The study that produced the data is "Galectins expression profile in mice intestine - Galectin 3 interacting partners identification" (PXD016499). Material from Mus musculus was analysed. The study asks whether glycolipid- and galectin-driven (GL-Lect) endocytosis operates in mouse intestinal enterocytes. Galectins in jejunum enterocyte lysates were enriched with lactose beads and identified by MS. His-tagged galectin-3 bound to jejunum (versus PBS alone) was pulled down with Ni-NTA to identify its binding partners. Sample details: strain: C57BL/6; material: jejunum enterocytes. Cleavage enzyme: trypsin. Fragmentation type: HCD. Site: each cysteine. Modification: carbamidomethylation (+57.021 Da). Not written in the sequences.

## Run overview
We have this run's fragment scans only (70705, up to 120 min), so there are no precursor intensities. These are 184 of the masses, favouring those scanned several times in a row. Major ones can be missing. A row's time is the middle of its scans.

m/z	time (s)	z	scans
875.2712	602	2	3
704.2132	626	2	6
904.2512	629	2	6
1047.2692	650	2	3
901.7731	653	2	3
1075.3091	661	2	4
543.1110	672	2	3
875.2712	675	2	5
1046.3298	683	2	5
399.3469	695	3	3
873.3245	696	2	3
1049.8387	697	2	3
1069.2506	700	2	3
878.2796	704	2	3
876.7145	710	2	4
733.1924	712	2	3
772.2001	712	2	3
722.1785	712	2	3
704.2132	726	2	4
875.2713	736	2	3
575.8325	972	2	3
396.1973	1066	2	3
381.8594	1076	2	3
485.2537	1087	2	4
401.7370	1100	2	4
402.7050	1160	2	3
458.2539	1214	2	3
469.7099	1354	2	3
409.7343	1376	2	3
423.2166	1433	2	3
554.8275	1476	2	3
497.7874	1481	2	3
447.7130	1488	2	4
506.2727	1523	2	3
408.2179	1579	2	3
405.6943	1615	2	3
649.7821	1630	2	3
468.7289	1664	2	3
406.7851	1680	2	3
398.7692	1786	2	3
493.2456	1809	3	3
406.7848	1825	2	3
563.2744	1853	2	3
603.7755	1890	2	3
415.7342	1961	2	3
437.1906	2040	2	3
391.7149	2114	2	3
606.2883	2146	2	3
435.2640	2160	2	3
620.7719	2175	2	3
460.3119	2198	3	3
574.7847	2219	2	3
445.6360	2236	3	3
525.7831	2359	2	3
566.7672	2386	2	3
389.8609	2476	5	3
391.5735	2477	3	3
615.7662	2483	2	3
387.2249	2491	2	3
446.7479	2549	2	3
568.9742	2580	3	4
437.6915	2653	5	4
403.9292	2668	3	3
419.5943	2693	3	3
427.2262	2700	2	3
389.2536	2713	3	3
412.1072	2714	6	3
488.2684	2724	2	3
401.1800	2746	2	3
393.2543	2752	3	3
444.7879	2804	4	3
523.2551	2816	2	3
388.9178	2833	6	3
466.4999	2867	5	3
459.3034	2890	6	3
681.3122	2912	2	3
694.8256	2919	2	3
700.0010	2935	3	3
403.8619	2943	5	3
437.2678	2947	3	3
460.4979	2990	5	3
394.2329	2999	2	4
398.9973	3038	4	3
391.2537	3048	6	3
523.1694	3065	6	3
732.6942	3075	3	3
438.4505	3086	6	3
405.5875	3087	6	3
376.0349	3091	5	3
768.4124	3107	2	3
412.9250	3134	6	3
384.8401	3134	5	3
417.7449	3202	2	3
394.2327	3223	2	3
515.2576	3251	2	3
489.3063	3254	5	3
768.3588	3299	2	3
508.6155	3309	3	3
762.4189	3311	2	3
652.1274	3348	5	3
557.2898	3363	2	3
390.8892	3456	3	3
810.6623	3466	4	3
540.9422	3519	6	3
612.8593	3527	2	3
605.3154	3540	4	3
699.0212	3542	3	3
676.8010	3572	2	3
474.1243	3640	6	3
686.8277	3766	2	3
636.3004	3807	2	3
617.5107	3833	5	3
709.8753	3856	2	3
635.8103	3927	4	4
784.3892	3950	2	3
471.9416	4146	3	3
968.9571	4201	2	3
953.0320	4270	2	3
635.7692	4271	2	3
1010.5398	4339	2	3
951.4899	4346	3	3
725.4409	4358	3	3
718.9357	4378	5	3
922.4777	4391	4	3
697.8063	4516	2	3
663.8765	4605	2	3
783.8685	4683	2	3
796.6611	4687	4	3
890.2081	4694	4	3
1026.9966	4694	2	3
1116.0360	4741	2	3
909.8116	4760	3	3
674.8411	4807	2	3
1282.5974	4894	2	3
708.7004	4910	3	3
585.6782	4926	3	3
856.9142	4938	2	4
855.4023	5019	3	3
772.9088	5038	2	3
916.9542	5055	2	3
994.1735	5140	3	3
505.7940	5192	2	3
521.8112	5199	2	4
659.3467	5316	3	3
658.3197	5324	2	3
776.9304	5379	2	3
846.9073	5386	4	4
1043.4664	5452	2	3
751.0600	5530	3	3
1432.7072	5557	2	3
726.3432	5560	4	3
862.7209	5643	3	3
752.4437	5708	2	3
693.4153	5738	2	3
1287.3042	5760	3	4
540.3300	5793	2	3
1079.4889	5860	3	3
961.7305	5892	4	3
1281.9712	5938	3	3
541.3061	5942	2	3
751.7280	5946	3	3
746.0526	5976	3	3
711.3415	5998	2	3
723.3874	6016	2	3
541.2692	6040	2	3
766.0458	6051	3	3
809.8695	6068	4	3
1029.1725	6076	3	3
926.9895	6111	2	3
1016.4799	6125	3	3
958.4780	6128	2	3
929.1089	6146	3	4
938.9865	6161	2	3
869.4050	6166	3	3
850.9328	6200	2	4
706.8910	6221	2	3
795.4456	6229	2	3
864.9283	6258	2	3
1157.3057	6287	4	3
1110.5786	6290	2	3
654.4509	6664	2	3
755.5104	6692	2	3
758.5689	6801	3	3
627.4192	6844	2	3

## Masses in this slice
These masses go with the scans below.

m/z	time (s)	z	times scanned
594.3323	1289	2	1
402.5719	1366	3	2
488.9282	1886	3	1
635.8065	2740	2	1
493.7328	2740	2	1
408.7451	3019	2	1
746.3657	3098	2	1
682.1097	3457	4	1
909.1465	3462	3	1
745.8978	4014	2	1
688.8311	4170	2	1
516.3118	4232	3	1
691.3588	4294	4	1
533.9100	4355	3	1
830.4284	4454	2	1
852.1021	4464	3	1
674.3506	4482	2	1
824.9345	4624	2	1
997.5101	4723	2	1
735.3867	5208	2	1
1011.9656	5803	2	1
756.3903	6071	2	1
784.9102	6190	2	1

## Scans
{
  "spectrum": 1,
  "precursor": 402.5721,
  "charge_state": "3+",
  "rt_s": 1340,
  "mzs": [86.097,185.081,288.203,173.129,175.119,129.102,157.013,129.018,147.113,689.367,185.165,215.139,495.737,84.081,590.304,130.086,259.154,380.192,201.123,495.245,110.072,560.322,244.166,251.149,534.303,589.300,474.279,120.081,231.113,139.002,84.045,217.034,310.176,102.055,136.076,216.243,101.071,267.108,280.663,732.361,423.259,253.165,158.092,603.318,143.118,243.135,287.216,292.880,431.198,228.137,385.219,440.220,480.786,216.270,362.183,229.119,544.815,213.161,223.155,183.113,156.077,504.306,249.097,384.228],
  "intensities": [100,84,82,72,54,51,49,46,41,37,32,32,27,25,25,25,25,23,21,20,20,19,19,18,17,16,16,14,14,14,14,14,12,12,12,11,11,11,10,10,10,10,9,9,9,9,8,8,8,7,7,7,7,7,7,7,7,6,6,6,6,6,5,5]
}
Fragment assignments:
y1	147.113
y2	244.166
b2	229.119
y1-18	129.102
y1-17	130.086
y9-17^2	480.786
y10-18^2	544.815
a2	201.123
imm E-18	84.045
imm K-17	84.081
imm L/I	86.097
imm Q	101.071
imm E	102.055
imm H	110.072
Top hit: VEQVKIHAGPK
Est. probability: 0.90

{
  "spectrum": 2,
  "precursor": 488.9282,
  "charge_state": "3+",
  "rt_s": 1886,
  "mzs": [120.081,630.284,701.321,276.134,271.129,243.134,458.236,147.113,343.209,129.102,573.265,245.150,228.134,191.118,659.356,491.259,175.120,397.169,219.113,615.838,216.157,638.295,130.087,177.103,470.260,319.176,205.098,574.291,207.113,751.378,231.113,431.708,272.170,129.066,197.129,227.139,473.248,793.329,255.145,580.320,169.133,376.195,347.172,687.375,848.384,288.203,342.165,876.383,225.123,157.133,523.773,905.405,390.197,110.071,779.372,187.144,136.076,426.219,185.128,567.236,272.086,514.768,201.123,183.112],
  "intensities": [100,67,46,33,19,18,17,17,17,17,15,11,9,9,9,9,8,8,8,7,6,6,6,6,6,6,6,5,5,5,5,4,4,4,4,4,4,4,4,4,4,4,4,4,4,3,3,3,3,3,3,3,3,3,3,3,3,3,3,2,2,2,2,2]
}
Fragment assignments:
y1	175.120
y2	288.203
y8^2	523.773
y9^2	580.320
y10^2	615.838
y11^2	659.356
y8-18^2	514.768
a2	207.113
imm F	120.081
Top hit: FSALEEKDKELR
Est. probability: 0.99

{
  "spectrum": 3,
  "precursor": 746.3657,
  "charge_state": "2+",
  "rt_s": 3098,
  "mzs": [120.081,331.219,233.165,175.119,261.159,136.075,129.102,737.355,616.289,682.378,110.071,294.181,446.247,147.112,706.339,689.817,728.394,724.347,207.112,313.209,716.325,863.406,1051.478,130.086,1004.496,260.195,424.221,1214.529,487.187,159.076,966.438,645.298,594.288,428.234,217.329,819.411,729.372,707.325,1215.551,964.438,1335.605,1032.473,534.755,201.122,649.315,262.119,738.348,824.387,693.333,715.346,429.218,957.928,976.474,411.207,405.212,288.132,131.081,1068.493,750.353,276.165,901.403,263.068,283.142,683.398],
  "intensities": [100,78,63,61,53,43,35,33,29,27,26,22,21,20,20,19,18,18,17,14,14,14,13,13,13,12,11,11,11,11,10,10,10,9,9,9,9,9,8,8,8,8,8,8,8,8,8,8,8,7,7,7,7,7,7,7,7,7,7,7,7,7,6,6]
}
Fragment assignments:
y1	175.119
y2	331.219
y3	446.247
y9^2	534.755
y10^2	616.289
y11^2	689.817
b2	261.159
b3	424.221
y2-18	313.209
y3-18	428.234
y3-17	429.218
y5-17	645.298
y6-18	715.346
y6-17	716.325
y7-17	863.406
y8-17	964.438
y9-17	1051.478
y10-17	1214.529
b5-18	594.288
a2	233.165
parent-18^2	737.355
imm F	120.081
imm Y	136.075
Top hit: LFYSTFATDDRR
Est. probability: 0.99

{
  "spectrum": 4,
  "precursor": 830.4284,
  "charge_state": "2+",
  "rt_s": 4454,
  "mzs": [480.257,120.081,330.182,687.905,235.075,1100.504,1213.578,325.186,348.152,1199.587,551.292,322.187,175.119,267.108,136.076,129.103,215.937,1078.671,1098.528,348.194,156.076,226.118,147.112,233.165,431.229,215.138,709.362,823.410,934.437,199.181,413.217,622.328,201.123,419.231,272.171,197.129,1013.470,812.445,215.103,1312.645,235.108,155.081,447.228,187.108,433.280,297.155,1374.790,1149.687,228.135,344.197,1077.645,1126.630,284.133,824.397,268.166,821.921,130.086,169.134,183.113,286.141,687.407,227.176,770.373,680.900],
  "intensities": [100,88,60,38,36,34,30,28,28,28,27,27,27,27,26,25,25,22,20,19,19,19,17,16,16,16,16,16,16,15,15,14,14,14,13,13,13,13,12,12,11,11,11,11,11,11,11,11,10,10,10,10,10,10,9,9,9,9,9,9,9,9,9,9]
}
Fragment assignments:
y1	156.076
y2	284.133
y4	480.257
y5	551.292
y6	622.328
y7	709.362
y8	823.410
y10	1098.528
y11	1199.587
y12	1312.645
b2	201.123
b3	348.194
y2-17	267.108
y9-17	934.437
b2-18	183.113
b3-18	330.182
parent-17^2	821.921
internal PV-28	169.134
internal PV	197.129
internal IT	215.138
internal VQ	228.135
internal SF	235.108
internal APV	268.166
internal PVQ	325.186
imm F	120.081
Top hit: LSFITFQNSAAPVQH
Est. probability: 0.99

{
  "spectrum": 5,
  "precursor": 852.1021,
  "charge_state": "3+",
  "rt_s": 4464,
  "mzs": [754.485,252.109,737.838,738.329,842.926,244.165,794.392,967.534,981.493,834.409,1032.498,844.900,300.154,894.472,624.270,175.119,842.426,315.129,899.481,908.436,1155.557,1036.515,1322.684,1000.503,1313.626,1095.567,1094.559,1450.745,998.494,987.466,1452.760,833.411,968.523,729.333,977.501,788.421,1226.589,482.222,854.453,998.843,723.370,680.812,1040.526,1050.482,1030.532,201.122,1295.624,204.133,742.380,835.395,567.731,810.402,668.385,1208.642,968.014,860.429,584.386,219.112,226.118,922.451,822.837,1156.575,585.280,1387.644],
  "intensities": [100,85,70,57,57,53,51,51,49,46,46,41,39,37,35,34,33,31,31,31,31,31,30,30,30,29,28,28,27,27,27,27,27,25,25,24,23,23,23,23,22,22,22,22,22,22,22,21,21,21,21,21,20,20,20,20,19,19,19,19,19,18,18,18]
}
Fragment assignments:
y2	244.165
y6	668.385
y8	854.453
y9	967.534
y19^2	1094.559
b9^2	567.731
b10^2	624.270
b11^2	680.812
b12^2	737.838
b13^2	794.392
b15^2	908.436
b12-17^2	729.333
internal IDA	300.154
Top hit: HTQHREDDDLLNLIDAPDVLPK
Est. probability: 0.90

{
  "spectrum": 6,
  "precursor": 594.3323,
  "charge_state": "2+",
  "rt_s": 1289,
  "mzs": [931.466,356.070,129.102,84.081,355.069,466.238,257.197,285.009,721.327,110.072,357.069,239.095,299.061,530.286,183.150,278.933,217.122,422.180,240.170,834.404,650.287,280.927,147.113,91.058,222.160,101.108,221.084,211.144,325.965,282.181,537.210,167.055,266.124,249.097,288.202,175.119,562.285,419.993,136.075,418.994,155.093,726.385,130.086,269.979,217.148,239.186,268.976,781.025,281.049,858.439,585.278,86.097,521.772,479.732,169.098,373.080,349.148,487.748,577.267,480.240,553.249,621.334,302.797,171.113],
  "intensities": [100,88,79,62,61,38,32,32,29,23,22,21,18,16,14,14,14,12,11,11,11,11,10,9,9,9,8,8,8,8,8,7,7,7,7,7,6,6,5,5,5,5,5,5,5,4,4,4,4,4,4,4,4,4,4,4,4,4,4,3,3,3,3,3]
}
Fragment assignments:
y1	175.119
y3	422.180
y4	537.210
y5	650.287
y6	721.327
y7	834.404
y8	931.466
y8^2	466.238
y9^2	530.286
b2	257.197
y9-17^2	521.772
b2-18	239.186
b2-17	240.170
a1	101.108
internal PLA	282.181
imm K-17	84.081
imm L/I	86.097
Top hit: KKPLALDCSR
Est. probability: 0.99

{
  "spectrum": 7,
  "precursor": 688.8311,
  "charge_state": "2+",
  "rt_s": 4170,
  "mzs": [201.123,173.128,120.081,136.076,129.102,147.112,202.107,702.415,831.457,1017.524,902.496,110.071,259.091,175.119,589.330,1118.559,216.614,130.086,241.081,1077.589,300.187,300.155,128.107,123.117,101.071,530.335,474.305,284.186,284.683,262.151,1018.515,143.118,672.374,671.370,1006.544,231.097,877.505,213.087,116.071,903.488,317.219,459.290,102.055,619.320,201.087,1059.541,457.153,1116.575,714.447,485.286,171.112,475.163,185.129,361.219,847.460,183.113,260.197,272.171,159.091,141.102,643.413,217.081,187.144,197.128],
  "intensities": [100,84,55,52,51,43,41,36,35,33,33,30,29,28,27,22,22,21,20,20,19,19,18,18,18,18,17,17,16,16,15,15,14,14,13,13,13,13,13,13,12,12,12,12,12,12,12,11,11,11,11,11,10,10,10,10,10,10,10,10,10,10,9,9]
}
Fragment assignments:
y1	175.119
y2	262.151
y3	361.219
y4	474.305
y5	589.330
y6	702.415
y7	831.457
y8	902.496
y9	1017.524
y10	1118.559
b2	259.091
b4	475.163
b2-18	241.081
b4-18	457.153
a1	116.071
a2	231.097
imm E	102.055
Top hit: [Acetyl]-TDTDAELDLVSR
Est. probability: 0.80

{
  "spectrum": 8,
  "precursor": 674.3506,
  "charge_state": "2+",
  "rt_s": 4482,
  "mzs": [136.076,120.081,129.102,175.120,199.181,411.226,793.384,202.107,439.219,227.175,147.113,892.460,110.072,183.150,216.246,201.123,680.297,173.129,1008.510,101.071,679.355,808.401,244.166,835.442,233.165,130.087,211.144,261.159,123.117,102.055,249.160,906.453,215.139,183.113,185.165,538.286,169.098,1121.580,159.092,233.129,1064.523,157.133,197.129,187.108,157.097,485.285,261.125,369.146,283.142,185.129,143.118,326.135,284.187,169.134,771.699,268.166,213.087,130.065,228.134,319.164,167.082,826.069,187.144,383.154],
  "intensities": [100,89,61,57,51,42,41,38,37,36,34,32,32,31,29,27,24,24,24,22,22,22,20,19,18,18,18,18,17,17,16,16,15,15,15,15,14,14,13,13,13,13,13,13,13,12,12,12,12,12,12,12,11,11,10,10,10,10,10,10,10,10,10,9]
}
Fragment assignments:
y1	147.113
y2	261.159
y6	680.297
y7	793.384
y8	892.460
b2	228.134
y1-18	129.102
y1-17	130.087
b3-17	326.135
b4-17	439.219
b5-17	538.286
a1	101.071
Top hit: QVDIVITCTGNK
Est. probability: 0.99

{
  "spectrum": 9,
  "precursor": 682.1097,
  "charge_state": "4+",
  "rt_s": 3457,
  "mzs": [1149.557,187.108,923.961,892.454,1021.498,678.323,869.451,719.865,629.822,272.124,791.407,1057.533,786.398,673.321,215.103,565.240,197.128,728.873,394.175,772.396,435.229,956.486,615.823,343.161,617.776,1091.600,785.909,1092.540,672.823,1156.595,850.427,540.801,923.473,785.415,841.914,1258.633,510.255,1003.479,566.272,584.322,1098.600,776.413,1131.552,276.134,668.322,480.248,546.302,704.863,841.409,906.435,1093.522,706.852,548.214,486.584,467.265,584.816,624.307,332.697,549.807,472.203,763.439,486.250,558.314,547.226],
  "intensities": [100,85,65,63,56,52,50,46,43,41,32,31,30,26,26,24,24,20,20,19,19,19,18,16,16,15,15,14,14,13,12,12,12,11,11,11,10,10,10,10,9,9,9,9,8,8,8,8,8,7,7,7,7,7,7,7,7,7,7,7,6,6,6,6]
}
Fragment assignments:
y4	546.302
y6	772.396
y7	869.451
y7^2	435.229
y8	956.486
y9	1057.533
y10	1156.595
b6^2	332.697
b10	1098.600
b10^2	549.807
b11	1258.633
b11^2	629.822
b13^2	728.873
b13^3	486.250
b14^2	785.415
b9-18^2	467.265
b10-18^2	540.801
b13-18^2	719.865
b14-18^2	776.413
b13^3 isotope	486.584
Top hit: RLLSHGVTSFCPTLVTSPPEVYHK
Est. probability: 0.90

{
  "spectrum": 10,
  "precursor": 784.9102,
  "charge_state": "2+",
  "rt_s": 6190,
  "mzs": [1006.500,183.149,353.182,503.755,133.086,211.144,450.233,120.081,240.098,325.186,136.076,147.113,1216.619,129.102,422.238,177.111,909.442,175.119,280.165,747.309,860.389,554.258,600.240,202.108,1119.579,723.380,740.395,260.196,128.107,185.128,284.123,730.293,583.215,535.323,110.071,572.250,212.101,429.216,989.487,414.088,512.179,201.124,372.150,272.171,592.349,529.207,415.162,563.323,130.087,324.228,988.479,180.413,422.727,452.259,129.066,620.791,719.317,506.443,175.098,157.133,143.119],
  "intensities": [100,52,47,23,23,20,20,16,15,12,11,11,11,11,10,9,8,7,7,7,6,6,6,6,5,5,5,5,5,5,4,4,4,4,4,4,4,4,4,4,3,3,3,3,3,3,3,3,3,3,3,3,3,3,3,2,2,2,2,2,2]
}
Fragment assignments:
y1	147.113
y2	260.196
y5	592.349
y6	723.380
y8	909.442
y9	1006.500
y9^2	503.755
y10	1119.579
y11	1216.619
b2	240.098
b3	353.182
b4	450.233
b5	563.323
y1-18	129.102
y1-17	130.087
y9-18	988.479
y9-17	989.487
a2	212.101
a3	325.186
a4	422.238
a5	535.323
internal LP-28	183.149
internal LP	211.144
internal PGE	284.123
internal LPL	324.228
internal PGEM	415.162
internal PGEMN	529.207
internal PGEMNA	600.240
imm F	120.081
Top hit: [Gln->pyro-Glu]-QQLPLPGEMNAFLK
Est. probability: 0.99

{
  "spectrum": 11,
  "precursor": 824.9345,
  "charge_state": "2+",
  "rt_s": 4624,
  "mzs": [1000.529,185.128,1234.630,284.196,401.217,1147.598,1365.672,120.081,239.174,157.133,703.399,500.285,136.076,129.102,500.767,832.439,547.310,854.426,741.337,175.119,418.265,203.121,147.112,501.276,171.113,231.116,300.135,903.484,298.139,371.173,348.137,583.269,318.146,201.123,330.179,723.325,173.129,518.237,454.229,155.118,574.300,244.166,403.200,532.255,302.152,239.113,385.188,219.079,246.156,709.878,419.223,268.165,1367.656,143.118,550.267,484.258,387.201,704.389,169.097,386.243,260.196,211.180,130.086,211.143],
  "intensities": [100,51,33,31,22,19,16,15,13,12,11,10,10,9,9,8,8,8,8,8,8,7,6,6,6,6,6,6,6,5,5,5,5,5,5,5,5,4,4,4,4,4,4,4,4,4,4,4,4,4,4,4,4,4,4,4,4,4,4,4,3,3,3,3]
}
Fragment assignments:
y1	147.112
y2	260.196
y4	418.265
y5	547.310
y7	703.399
y8	832.439
y9	903.484
y10	1000.529
y10^2	500.767
y11	1147.598
y11^2	574.300
y12	1234.630
y13	1365.672
b2	185.128
b3	284.196
y1-18	129.102
y1-17	130.086
b5-18	484.258
a2	157.133
internal AV-28	143.118
internal PA	169.097
internal AV	171.113
internal VM-28	203.121
internal MS	219.079
internal VM	231.116
internal PAE	298.139
internal VMS-18	300.135
internal AVM	302.152
internal VMS	318.146
internal SFPA	403.200
internal PAEGV	454.229
internal PAEGVE	583.269
imm F	120.081
Top hit: IAVMSFPAEGVESAIK
Est. probability: 0.99

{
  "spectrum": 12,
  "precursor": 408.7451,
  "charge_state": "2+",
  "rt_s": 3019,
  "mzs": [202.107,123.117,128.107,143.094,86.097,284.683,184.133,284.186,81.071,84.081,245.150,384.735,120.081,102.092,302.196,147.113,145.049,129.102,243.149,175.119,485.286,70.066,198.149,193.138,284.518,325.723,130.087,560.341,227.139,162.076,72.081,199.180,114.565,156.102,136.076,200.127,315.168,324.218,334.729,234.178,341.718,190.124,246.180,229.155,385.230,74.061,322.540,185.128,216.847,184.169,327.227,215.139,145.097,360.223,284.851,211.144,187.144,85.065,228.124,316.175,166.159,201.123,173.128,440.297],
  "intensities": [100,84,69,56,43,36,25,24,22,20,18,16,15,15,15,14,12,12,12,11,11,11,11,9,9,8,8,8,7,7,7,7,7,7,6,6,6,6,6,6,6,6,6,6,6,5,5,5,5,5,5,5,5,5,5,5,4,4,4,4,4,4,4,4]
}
Fragment assignments:
y1	147.113
y2	246.180
y3	360.223
y5	560.341
b1	156.102
y1-18	129.102
y1-17	130.087
a1	128.107
a2	229.155
imm V	72.081
imm T	74.061
imm K-17	84.081
imm L/I	86.097
Top hit: [Acetyl]-LTSLNVK
Est. probability: 0.70

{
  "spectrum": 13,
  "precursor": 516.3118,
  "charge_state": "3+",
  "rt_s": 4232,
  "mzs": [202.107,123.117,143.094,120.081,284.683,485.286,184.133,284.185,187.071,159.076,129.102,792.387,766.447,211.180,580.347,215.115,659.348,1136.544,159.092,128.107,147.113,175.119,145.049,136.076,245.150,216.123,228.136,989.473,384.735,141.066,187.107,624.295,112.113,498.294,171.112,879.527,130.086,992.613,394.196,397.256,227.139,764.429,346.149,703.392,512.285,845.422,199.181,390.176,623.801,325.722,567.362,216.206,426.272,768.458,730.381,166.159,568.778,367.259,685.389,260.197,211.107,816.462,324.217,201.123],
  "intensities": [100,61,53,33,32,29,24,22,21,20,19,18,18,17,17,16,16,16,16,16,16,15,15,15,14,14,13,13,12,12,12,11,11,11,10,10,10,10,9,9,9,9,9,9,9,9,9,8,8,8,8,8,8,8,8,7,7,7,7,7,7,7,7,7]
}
Fragment assignments:
y1	147.113
y5	580.347
y7	766.447
y8	879.527
y9	992.613
b2	171.112
y1-18	129.102
y1-17	130.086
imm F	120.081
Top hit: LGPTSVLLSVSAFKK
Est. probability: 0.90

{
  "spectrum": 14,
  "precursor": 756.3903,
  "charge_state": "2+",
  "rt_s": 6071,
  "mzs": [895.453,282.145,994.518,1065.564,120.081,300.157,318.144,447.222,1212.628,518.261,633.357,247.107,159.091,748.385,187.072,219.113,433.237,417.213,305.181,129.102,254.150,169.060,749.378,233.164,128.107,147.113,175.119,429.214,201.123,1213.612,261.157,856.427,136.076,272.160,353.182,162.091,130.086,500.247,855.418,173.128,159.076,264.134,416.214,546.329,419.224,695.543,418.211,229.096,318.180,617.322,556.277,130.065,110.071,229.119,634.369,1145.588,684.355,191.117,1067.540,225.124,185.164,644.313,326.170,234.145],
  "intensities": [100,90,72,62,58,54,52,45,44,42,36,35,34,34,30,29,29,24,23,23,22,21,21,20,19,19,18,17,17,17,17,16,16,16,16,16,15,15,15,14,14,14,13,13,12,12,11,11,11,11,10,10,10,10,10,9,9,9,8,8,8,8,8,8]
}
Fragment assignments:
y1	147.113
y3	305.181
y4	433.237
y5	546.329
y6	633.357
y7	748.385
y8	895.453
y9	994.518
y10	1065.564
y11	1212.628
b2	187.072
b3	300.157
b4	447.222
b5	518.261
b6	617.322
y1-18	129.102
y1-17	130.086
y2-17	201.123
y4-17	416.214
b2-18	169.060
b3-18	282.145
b4-18	429.214
b5-18	500.247
a2	159.076
a3	272.160
internal FA-28	191.117
internal FA	219.113
internal FAV	318.180
imm F	120.081
Top hit: [Acetyl]-GSIFAVFDSIQSAK
Est. probability: 0.85

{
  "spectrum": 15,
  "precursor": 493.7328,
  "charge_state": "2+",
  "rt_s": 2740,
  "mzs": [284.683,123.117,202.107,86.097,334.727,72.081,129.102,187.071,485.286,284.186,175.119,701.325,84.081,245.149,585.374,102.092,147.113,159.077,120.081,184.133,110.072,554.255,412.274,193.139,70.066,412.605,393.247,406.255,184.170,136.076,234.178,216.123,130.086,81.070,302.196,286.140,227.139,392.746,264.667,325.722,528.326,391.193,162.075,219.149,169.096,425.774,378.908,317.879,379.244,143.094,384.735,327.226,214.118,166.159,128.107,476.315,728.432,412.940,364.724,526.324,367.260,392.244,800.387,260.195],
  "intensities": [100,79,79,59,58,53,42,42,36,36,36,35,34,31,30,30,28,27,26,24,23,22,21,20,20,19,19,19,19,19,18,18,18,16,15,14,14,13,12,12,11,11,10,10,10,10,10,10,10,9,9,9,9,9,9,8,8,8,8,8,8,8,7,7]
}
Fragment assignments:
y1	175.119
y3	391.193
y4	554.255
y5	701.325
y6	800.387
b2	187.071
b3	286.140
a2	159.077
imm V	72.081
imm F	120.081
imm Y	136.076
Top hit: DAVFYTDR
Est. probability: 0.99

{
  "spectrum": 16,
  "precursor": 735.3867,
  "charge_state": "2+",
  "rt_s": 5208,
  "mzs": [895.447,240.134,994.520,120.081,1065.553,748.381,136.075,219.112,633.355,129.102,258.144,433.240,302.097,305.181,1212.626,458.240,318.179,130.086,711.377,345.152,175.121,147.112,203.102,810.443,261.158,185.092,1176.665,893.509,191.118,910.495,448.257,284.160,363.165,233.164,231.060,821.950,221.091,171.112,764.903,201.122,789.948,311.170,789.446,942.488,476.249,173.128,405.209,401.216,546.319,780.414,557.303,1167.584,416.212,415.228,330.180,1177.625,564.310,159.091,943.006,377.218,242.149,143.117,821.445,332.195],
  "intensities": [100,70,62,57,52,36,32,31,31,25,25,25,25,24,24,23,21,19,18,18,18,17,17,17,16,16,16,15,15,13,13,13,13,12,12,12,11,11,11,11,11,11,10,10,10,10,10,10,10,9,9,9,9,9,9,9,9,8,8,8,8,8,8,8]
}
Compared with scan 14, the neutral mass is about 42.01 Da lighter. Recurring here: that scan's y4, y5, y6, y7, y8, y9, y10 and y11. Shifted by that mass: that scan's b3 to 258.144, b4 to 405.209, b5 to 476.249.
Fragment assignments:
y1	147.112
y3	305.181
y4	433.240
y5	546.319
y6	633.355
y7	748.381
y8	895.447
y9	994.520
y10	1065.553
y11	1212.626
b3	258.144
b4	405.209
b5	476.249
y1-18	129.102
y1-17	130.086
y2-17	201.122
y4-18	415.228
y4-17	416.212
b3-18	240.134
b5-18	458.240
b6-18	557.303
a4	377.218
a5	448.257
internal AV-28	143.117
internal AV	171.112
internal FA-28	191.118
internal FA	219.112
internal IF-28	233.164
internal IQ	242.149
internal IF	261.158
internal FAV	318.179
internal IFA	332.195
imm F	120.081
Top hit: GSIFAVFDSIQSAK
Est. probability: 0.99

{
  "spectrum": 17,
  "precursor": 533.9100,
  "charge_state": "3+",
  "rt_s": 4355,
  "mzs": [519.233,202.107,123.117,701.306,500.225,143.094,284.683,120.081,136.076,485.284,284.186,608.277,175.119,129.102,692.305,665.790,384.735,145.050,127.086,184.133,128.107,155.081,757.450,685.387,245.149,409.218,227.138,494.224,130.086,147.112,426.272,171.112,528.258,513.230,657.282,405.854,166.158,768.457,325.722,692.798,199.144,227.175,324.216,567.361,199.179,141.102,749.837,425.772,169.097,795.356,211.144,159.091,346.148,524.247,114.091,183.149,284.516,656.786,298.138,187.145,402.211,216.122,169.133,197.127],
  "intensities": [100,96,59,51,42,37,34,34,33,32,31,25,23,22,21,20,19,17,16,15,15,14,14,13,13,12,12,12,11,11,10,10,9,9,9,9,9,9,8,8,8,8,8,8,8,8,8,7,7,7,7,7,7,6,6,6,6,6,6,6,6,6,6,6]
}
Fragment assignments:
y1	175.119
y3	409.218
y9^2	528.258
y10^2	608.277
y11^2	665.790
y12^2	701.306
y13^2	749.837
y13^3	500.225
y11-18^2	656.786
y11-17^2	657.282
y12-18^2	692.305
y12-17^2	692.798
a2	171.112
imm F	120.081
Top hit: TPADCPVIAIDSFR and a calcium ion in place of two protons (+37.947 Da), position not fixed by the fragments
Est. probability: 0.90

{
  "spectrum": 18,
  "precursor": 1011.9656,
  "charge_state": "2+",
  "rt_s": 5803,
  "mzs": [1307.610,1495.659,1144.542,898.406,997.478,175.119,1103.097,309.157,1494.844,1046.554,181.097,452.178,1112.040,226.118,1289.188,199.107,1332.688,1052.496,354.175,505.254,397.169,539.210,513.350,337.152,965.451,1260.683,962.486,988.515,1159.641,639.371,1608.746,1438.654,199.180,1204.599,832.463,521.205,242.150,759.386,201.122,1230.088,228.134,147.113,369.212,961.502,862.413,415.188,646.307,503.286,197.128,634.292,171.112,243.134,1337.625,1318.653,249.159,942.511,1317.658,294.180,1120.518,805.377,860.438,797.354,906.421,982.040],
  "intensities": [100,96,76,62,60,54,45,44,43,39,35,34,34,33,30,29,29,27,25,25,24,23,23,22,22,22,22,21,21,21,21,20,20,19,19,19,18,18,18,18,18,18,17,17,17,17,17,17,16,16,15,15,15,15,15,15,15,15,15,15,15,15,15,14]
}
Fragment assignments:
y1	175.119
y4	505.254
y5	634.292
y6	797.354
y7	898.406
y8	997.478
y9	1144.542
y10	1307.610
y11	1438.654
y12	1495.659
y13	1608.746
b4	415.188
b4-18	397.169
internal PTLG	369.212
Top hit: DTPTLGMYFVTYEGLCR
Est. probability: 0.99

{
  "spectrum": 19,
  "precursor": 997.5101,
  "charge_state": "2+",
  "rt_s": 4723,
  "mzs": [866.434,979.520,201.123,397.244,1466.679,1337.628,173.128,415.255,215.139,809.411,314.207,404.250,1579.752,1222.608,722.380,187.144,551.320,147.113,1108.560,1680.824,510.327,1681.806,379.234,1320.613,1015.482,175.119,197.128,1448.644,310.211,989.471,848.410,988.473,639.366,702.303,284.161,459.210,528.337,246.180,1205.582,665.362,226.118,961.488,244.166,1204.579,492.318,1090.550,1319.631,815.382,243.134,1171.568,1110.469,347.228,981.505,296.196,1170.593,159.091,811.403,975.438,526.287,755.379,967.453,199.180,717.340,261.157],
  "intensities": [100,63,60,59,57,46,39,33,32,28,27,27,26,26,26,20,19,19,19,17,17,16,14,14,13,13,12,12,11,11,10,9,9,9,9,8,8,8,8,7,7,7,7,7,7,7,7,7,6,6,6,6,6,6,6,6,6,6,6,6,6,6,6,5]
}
Fragment assignments:
y1	147.113
y2	246.180
y3	347.228
y4	404.250
y5	551.320
y6	665.362
y7	722.380
y8	809.411
y9	866.434
y10	979.520
y11	1108.560
y12	1222.608
y13	1337.628
y14	1466.679
y15	1579.752
y16	1680.824
b2	201.123
b3	314.207
b4	415.255
b5	528.337
b9	1015.482
y11-18	1090.550
y12-18	1204.579
y12-17	1205.582
y13-18	1319.631
y13-17	1320.613
y14-18	1448.644
b3-18	296.196
b4-18	397.244
b5-18	510.327
b6-18	639.366
a2	173.128
internal LT-28	187.144
internal LT-18	197.128
internal LT	215.139
internal LE	243.134
internal TLED	459.210
Top hit: SLLTLEDNELGSGNFGTVK
Est. probability: 0.99

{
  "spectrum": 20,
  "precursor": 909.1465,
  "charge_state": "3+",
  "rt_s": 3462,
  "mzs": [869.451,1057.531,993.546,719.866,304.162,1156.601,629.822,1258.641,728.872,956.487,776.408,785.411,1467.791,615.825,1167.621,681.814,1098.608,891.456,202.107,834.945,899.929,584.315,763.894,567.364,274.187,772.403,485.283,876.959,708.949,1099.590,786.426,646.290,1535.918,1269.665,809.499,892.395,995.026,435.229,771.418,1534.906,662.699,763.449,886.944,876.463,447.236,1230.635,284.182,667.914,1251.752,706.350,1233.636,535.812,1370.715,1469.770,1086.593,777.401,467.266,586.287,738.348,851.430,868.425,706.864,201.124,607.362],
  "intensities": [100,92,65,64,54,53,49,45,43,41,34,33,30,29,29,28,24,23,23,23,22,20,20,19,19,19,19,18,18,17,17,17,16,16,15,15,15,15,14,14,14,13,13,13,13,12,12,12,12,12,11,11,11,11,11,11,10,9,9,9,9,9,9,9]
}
The same neutral mass as scan 9, at another charge and at about the same time. Recurring here: that scan's b13^2, b14^2, y6, y7, y7^2, y8, y9 and y10.
Fragment assignments:
y3	447.236
y6	772.403
y7	869.451
y7^2	435.229
y8	956.487
y9	1057.531
y10	1156.601
y11	1269.665
y12	1370.715
y13	1467.791
b5	607.362
b7	763.449
b10	1098.608
b11	1258.641
b11^2	629.822
b13^2	728.872
b14^2	785.411
b15^2	834.945
y7-18	851.430
b9-18^2	467.266
b13-18^2	719.866
b14-18^2	776.408
b16-18^2	876.463
b16-17^2	876.959
a11	1230.635
internal LS	201.124
internal PPEVY	586.287
Top hit: RLLSHGVTSFCPTLVTSPPEVYHK
Est. probability: 0.99

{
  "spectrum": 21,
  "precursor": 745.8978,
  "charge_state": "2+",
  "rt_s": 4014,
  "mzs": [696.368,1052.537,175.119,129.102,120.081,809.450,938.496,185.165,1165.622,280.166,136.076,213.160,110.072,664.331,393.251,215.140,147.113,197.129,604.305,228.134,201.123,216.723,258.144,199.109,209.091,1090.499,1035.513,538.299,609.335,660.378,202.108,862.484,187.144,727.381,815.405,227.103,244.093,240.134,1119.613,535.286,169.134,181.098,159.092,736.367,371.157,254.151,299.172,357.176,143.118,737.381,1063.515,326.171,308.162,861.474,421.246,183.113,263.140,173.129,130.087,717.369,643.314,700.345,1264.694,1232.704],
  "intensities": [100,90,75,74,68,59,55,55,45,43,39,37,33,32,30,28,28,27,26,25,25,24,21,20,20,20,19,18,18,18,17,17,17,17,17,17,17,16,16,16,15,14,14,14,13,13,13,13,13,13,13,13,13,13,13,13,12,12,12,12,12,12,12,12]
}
Fragment assignments:
y1	175.119
y4	538.299
y5	609.335
y6	696.368
y7	809.450
y8	938.496
y9	1052.537
y10	1165.622
y11	1264.694
b2	227.103
b3	326.171
y9-17	1035.513
b2-18	209.091
b3-18	308.162
b4-18	421.246
b5-18	535.286
b6-18	664.331
a2	199.109
parent-17^2	737.381
internal PV-28	169.134
internal IS-28	173.129
internal IS-18	183.113
internal VL-28	185.165
internal PV	197.129
internal IS	201.123
internal VL	213.160
internal LN	228.134
internal NE	244.093
internal YV	263.140
internal LNE	357.176
imm Y	136.076
Top hit: EPVLNEISATYVR
Est. probability: 0.99

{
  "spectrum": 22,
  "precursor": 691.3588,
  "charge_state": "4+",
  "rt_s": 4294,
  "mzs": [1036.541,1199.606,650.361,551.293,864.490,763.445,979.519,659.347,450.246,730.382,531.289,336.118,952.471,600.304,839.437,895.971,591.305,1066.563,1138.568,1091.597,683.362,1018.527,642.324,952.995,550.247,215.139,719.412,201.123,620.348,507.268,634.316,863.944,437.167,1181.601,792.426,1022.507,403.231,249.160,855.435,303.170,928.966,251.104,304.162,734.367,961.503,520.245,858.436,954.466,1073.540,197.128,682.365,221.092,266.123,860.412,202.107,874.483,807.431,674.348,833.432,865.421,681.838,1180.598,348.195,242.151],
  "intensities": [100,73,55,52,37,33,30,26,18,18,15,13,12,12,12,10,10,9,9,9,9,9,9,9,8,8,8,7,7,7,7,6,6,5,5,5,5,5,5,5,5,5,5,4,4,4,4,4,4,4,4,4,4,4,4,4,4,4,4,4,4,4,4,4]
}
Fragment assignments:
y2	304.162
y3	403.231
y4	531.289
y5	659.347
y6	730.382
y7	858.436
y15^2	863.944
y18^2	1022.507
b2	242.151
b4	507.268
b5	620.348
b6	719.412
b9	1036.541
b15^2	839.437
b16^2	895.971
b17^2	952.995
b21^2	1180.598
y5-17	642.324
y8-18	954.466
y15-17^2	855.435
b9-18	1018.527
Top hit: LQHQLVSTEDALRDALNQAQQVER
Est. probability: 0.99

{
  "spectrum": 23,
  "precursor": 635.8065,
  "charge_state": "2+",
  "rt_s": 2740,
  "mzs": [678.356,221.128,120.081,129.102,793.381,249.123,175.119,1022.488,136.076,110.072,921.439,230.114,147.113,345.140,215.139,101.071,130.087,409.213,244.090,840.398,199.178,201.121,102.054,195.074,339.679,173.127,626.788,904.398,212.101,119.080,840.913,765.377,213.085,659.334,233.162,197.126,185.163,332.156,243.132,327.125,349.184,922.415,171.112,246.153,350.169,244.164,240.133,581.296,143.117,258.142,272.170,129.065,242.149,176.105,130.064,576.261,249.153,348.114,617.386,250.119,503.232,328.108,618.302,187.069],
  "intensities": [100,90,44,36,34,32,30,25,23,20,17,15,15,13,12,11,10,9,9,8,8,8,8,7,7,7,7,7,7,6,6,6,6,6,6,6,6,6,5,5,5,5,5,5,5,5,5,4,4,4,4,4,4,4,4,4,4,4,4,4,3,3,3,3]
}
Fragment assignments:
y1	175.119
y2	246.153
y3	409.213
y5	581.296
y6	678.356
y6^2	339.679
y7	793.381
y8	921.439
y9	1022.488
b2	249.123
b3	350.169
y8-17	904.398
y9-17^2	503.232
b3-18	332.156
a2	221.128
internal TQ-18	212.101
internal DP	213.085
internal TQ	230.114
internal QD	244.090
internal TQD	345.140
imm Q	101.071
imm F	120.081
imm Y	136.076
Top hit: TFTQDPTAYAR
Est. probability: 0.99

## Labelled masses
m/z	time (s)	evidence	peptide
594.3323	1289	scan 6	KKPLALDCSR
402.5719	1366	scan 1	VEQVKIHAGPK
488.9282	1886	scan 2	FSALEEKDKELR
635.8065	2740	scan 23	TFTQDPTAYAR
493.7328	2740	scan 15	DAVFYTDR
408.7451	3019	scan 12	[Acetyl]-LTSLNVK (uncertain)
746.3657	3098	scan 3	LFYSTFATDDRR
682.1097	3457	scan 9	RLLSHGVTSFCPTLVTSPPEVYHK
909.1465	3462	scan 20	RLLSHGVTSFCPTLVTSPPEVYHK
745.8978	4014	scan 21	EPVLNEISATYVR
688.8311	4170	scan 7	[Acetyl]-TDTDAELDLVSR (uncertain)
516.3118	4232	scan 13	LGPTSVLLSVSAFKK
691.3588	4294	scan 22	LQHQLVSTEDALRDALNQAQQVER
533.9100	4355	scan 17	TPADCPVIAIDSFR with a calcium ion in place of two protons (+37.947 Da) (unlocalised)
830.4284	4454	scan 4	LSFITFQNSAAPVQH
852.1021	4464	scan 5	HTQHREDDDLLNLIDAPDVLPK
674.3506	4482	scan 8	QVDIVITCTGNK
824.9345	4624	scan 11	IAVMSFPAEGVESAIK
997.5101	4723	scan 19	SLLTLEDNELGSGNFGTVK
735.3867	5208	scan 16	GSIFAVFDSIQSAK
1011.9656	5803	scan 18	DTPTLGMYFVTYEGLCR
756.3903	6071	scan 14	[Acetyl]-GSIFAVFDSIQSAK
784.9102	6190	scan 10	[Gln->pyro-Glu]-QQLPLPGEMNAFLK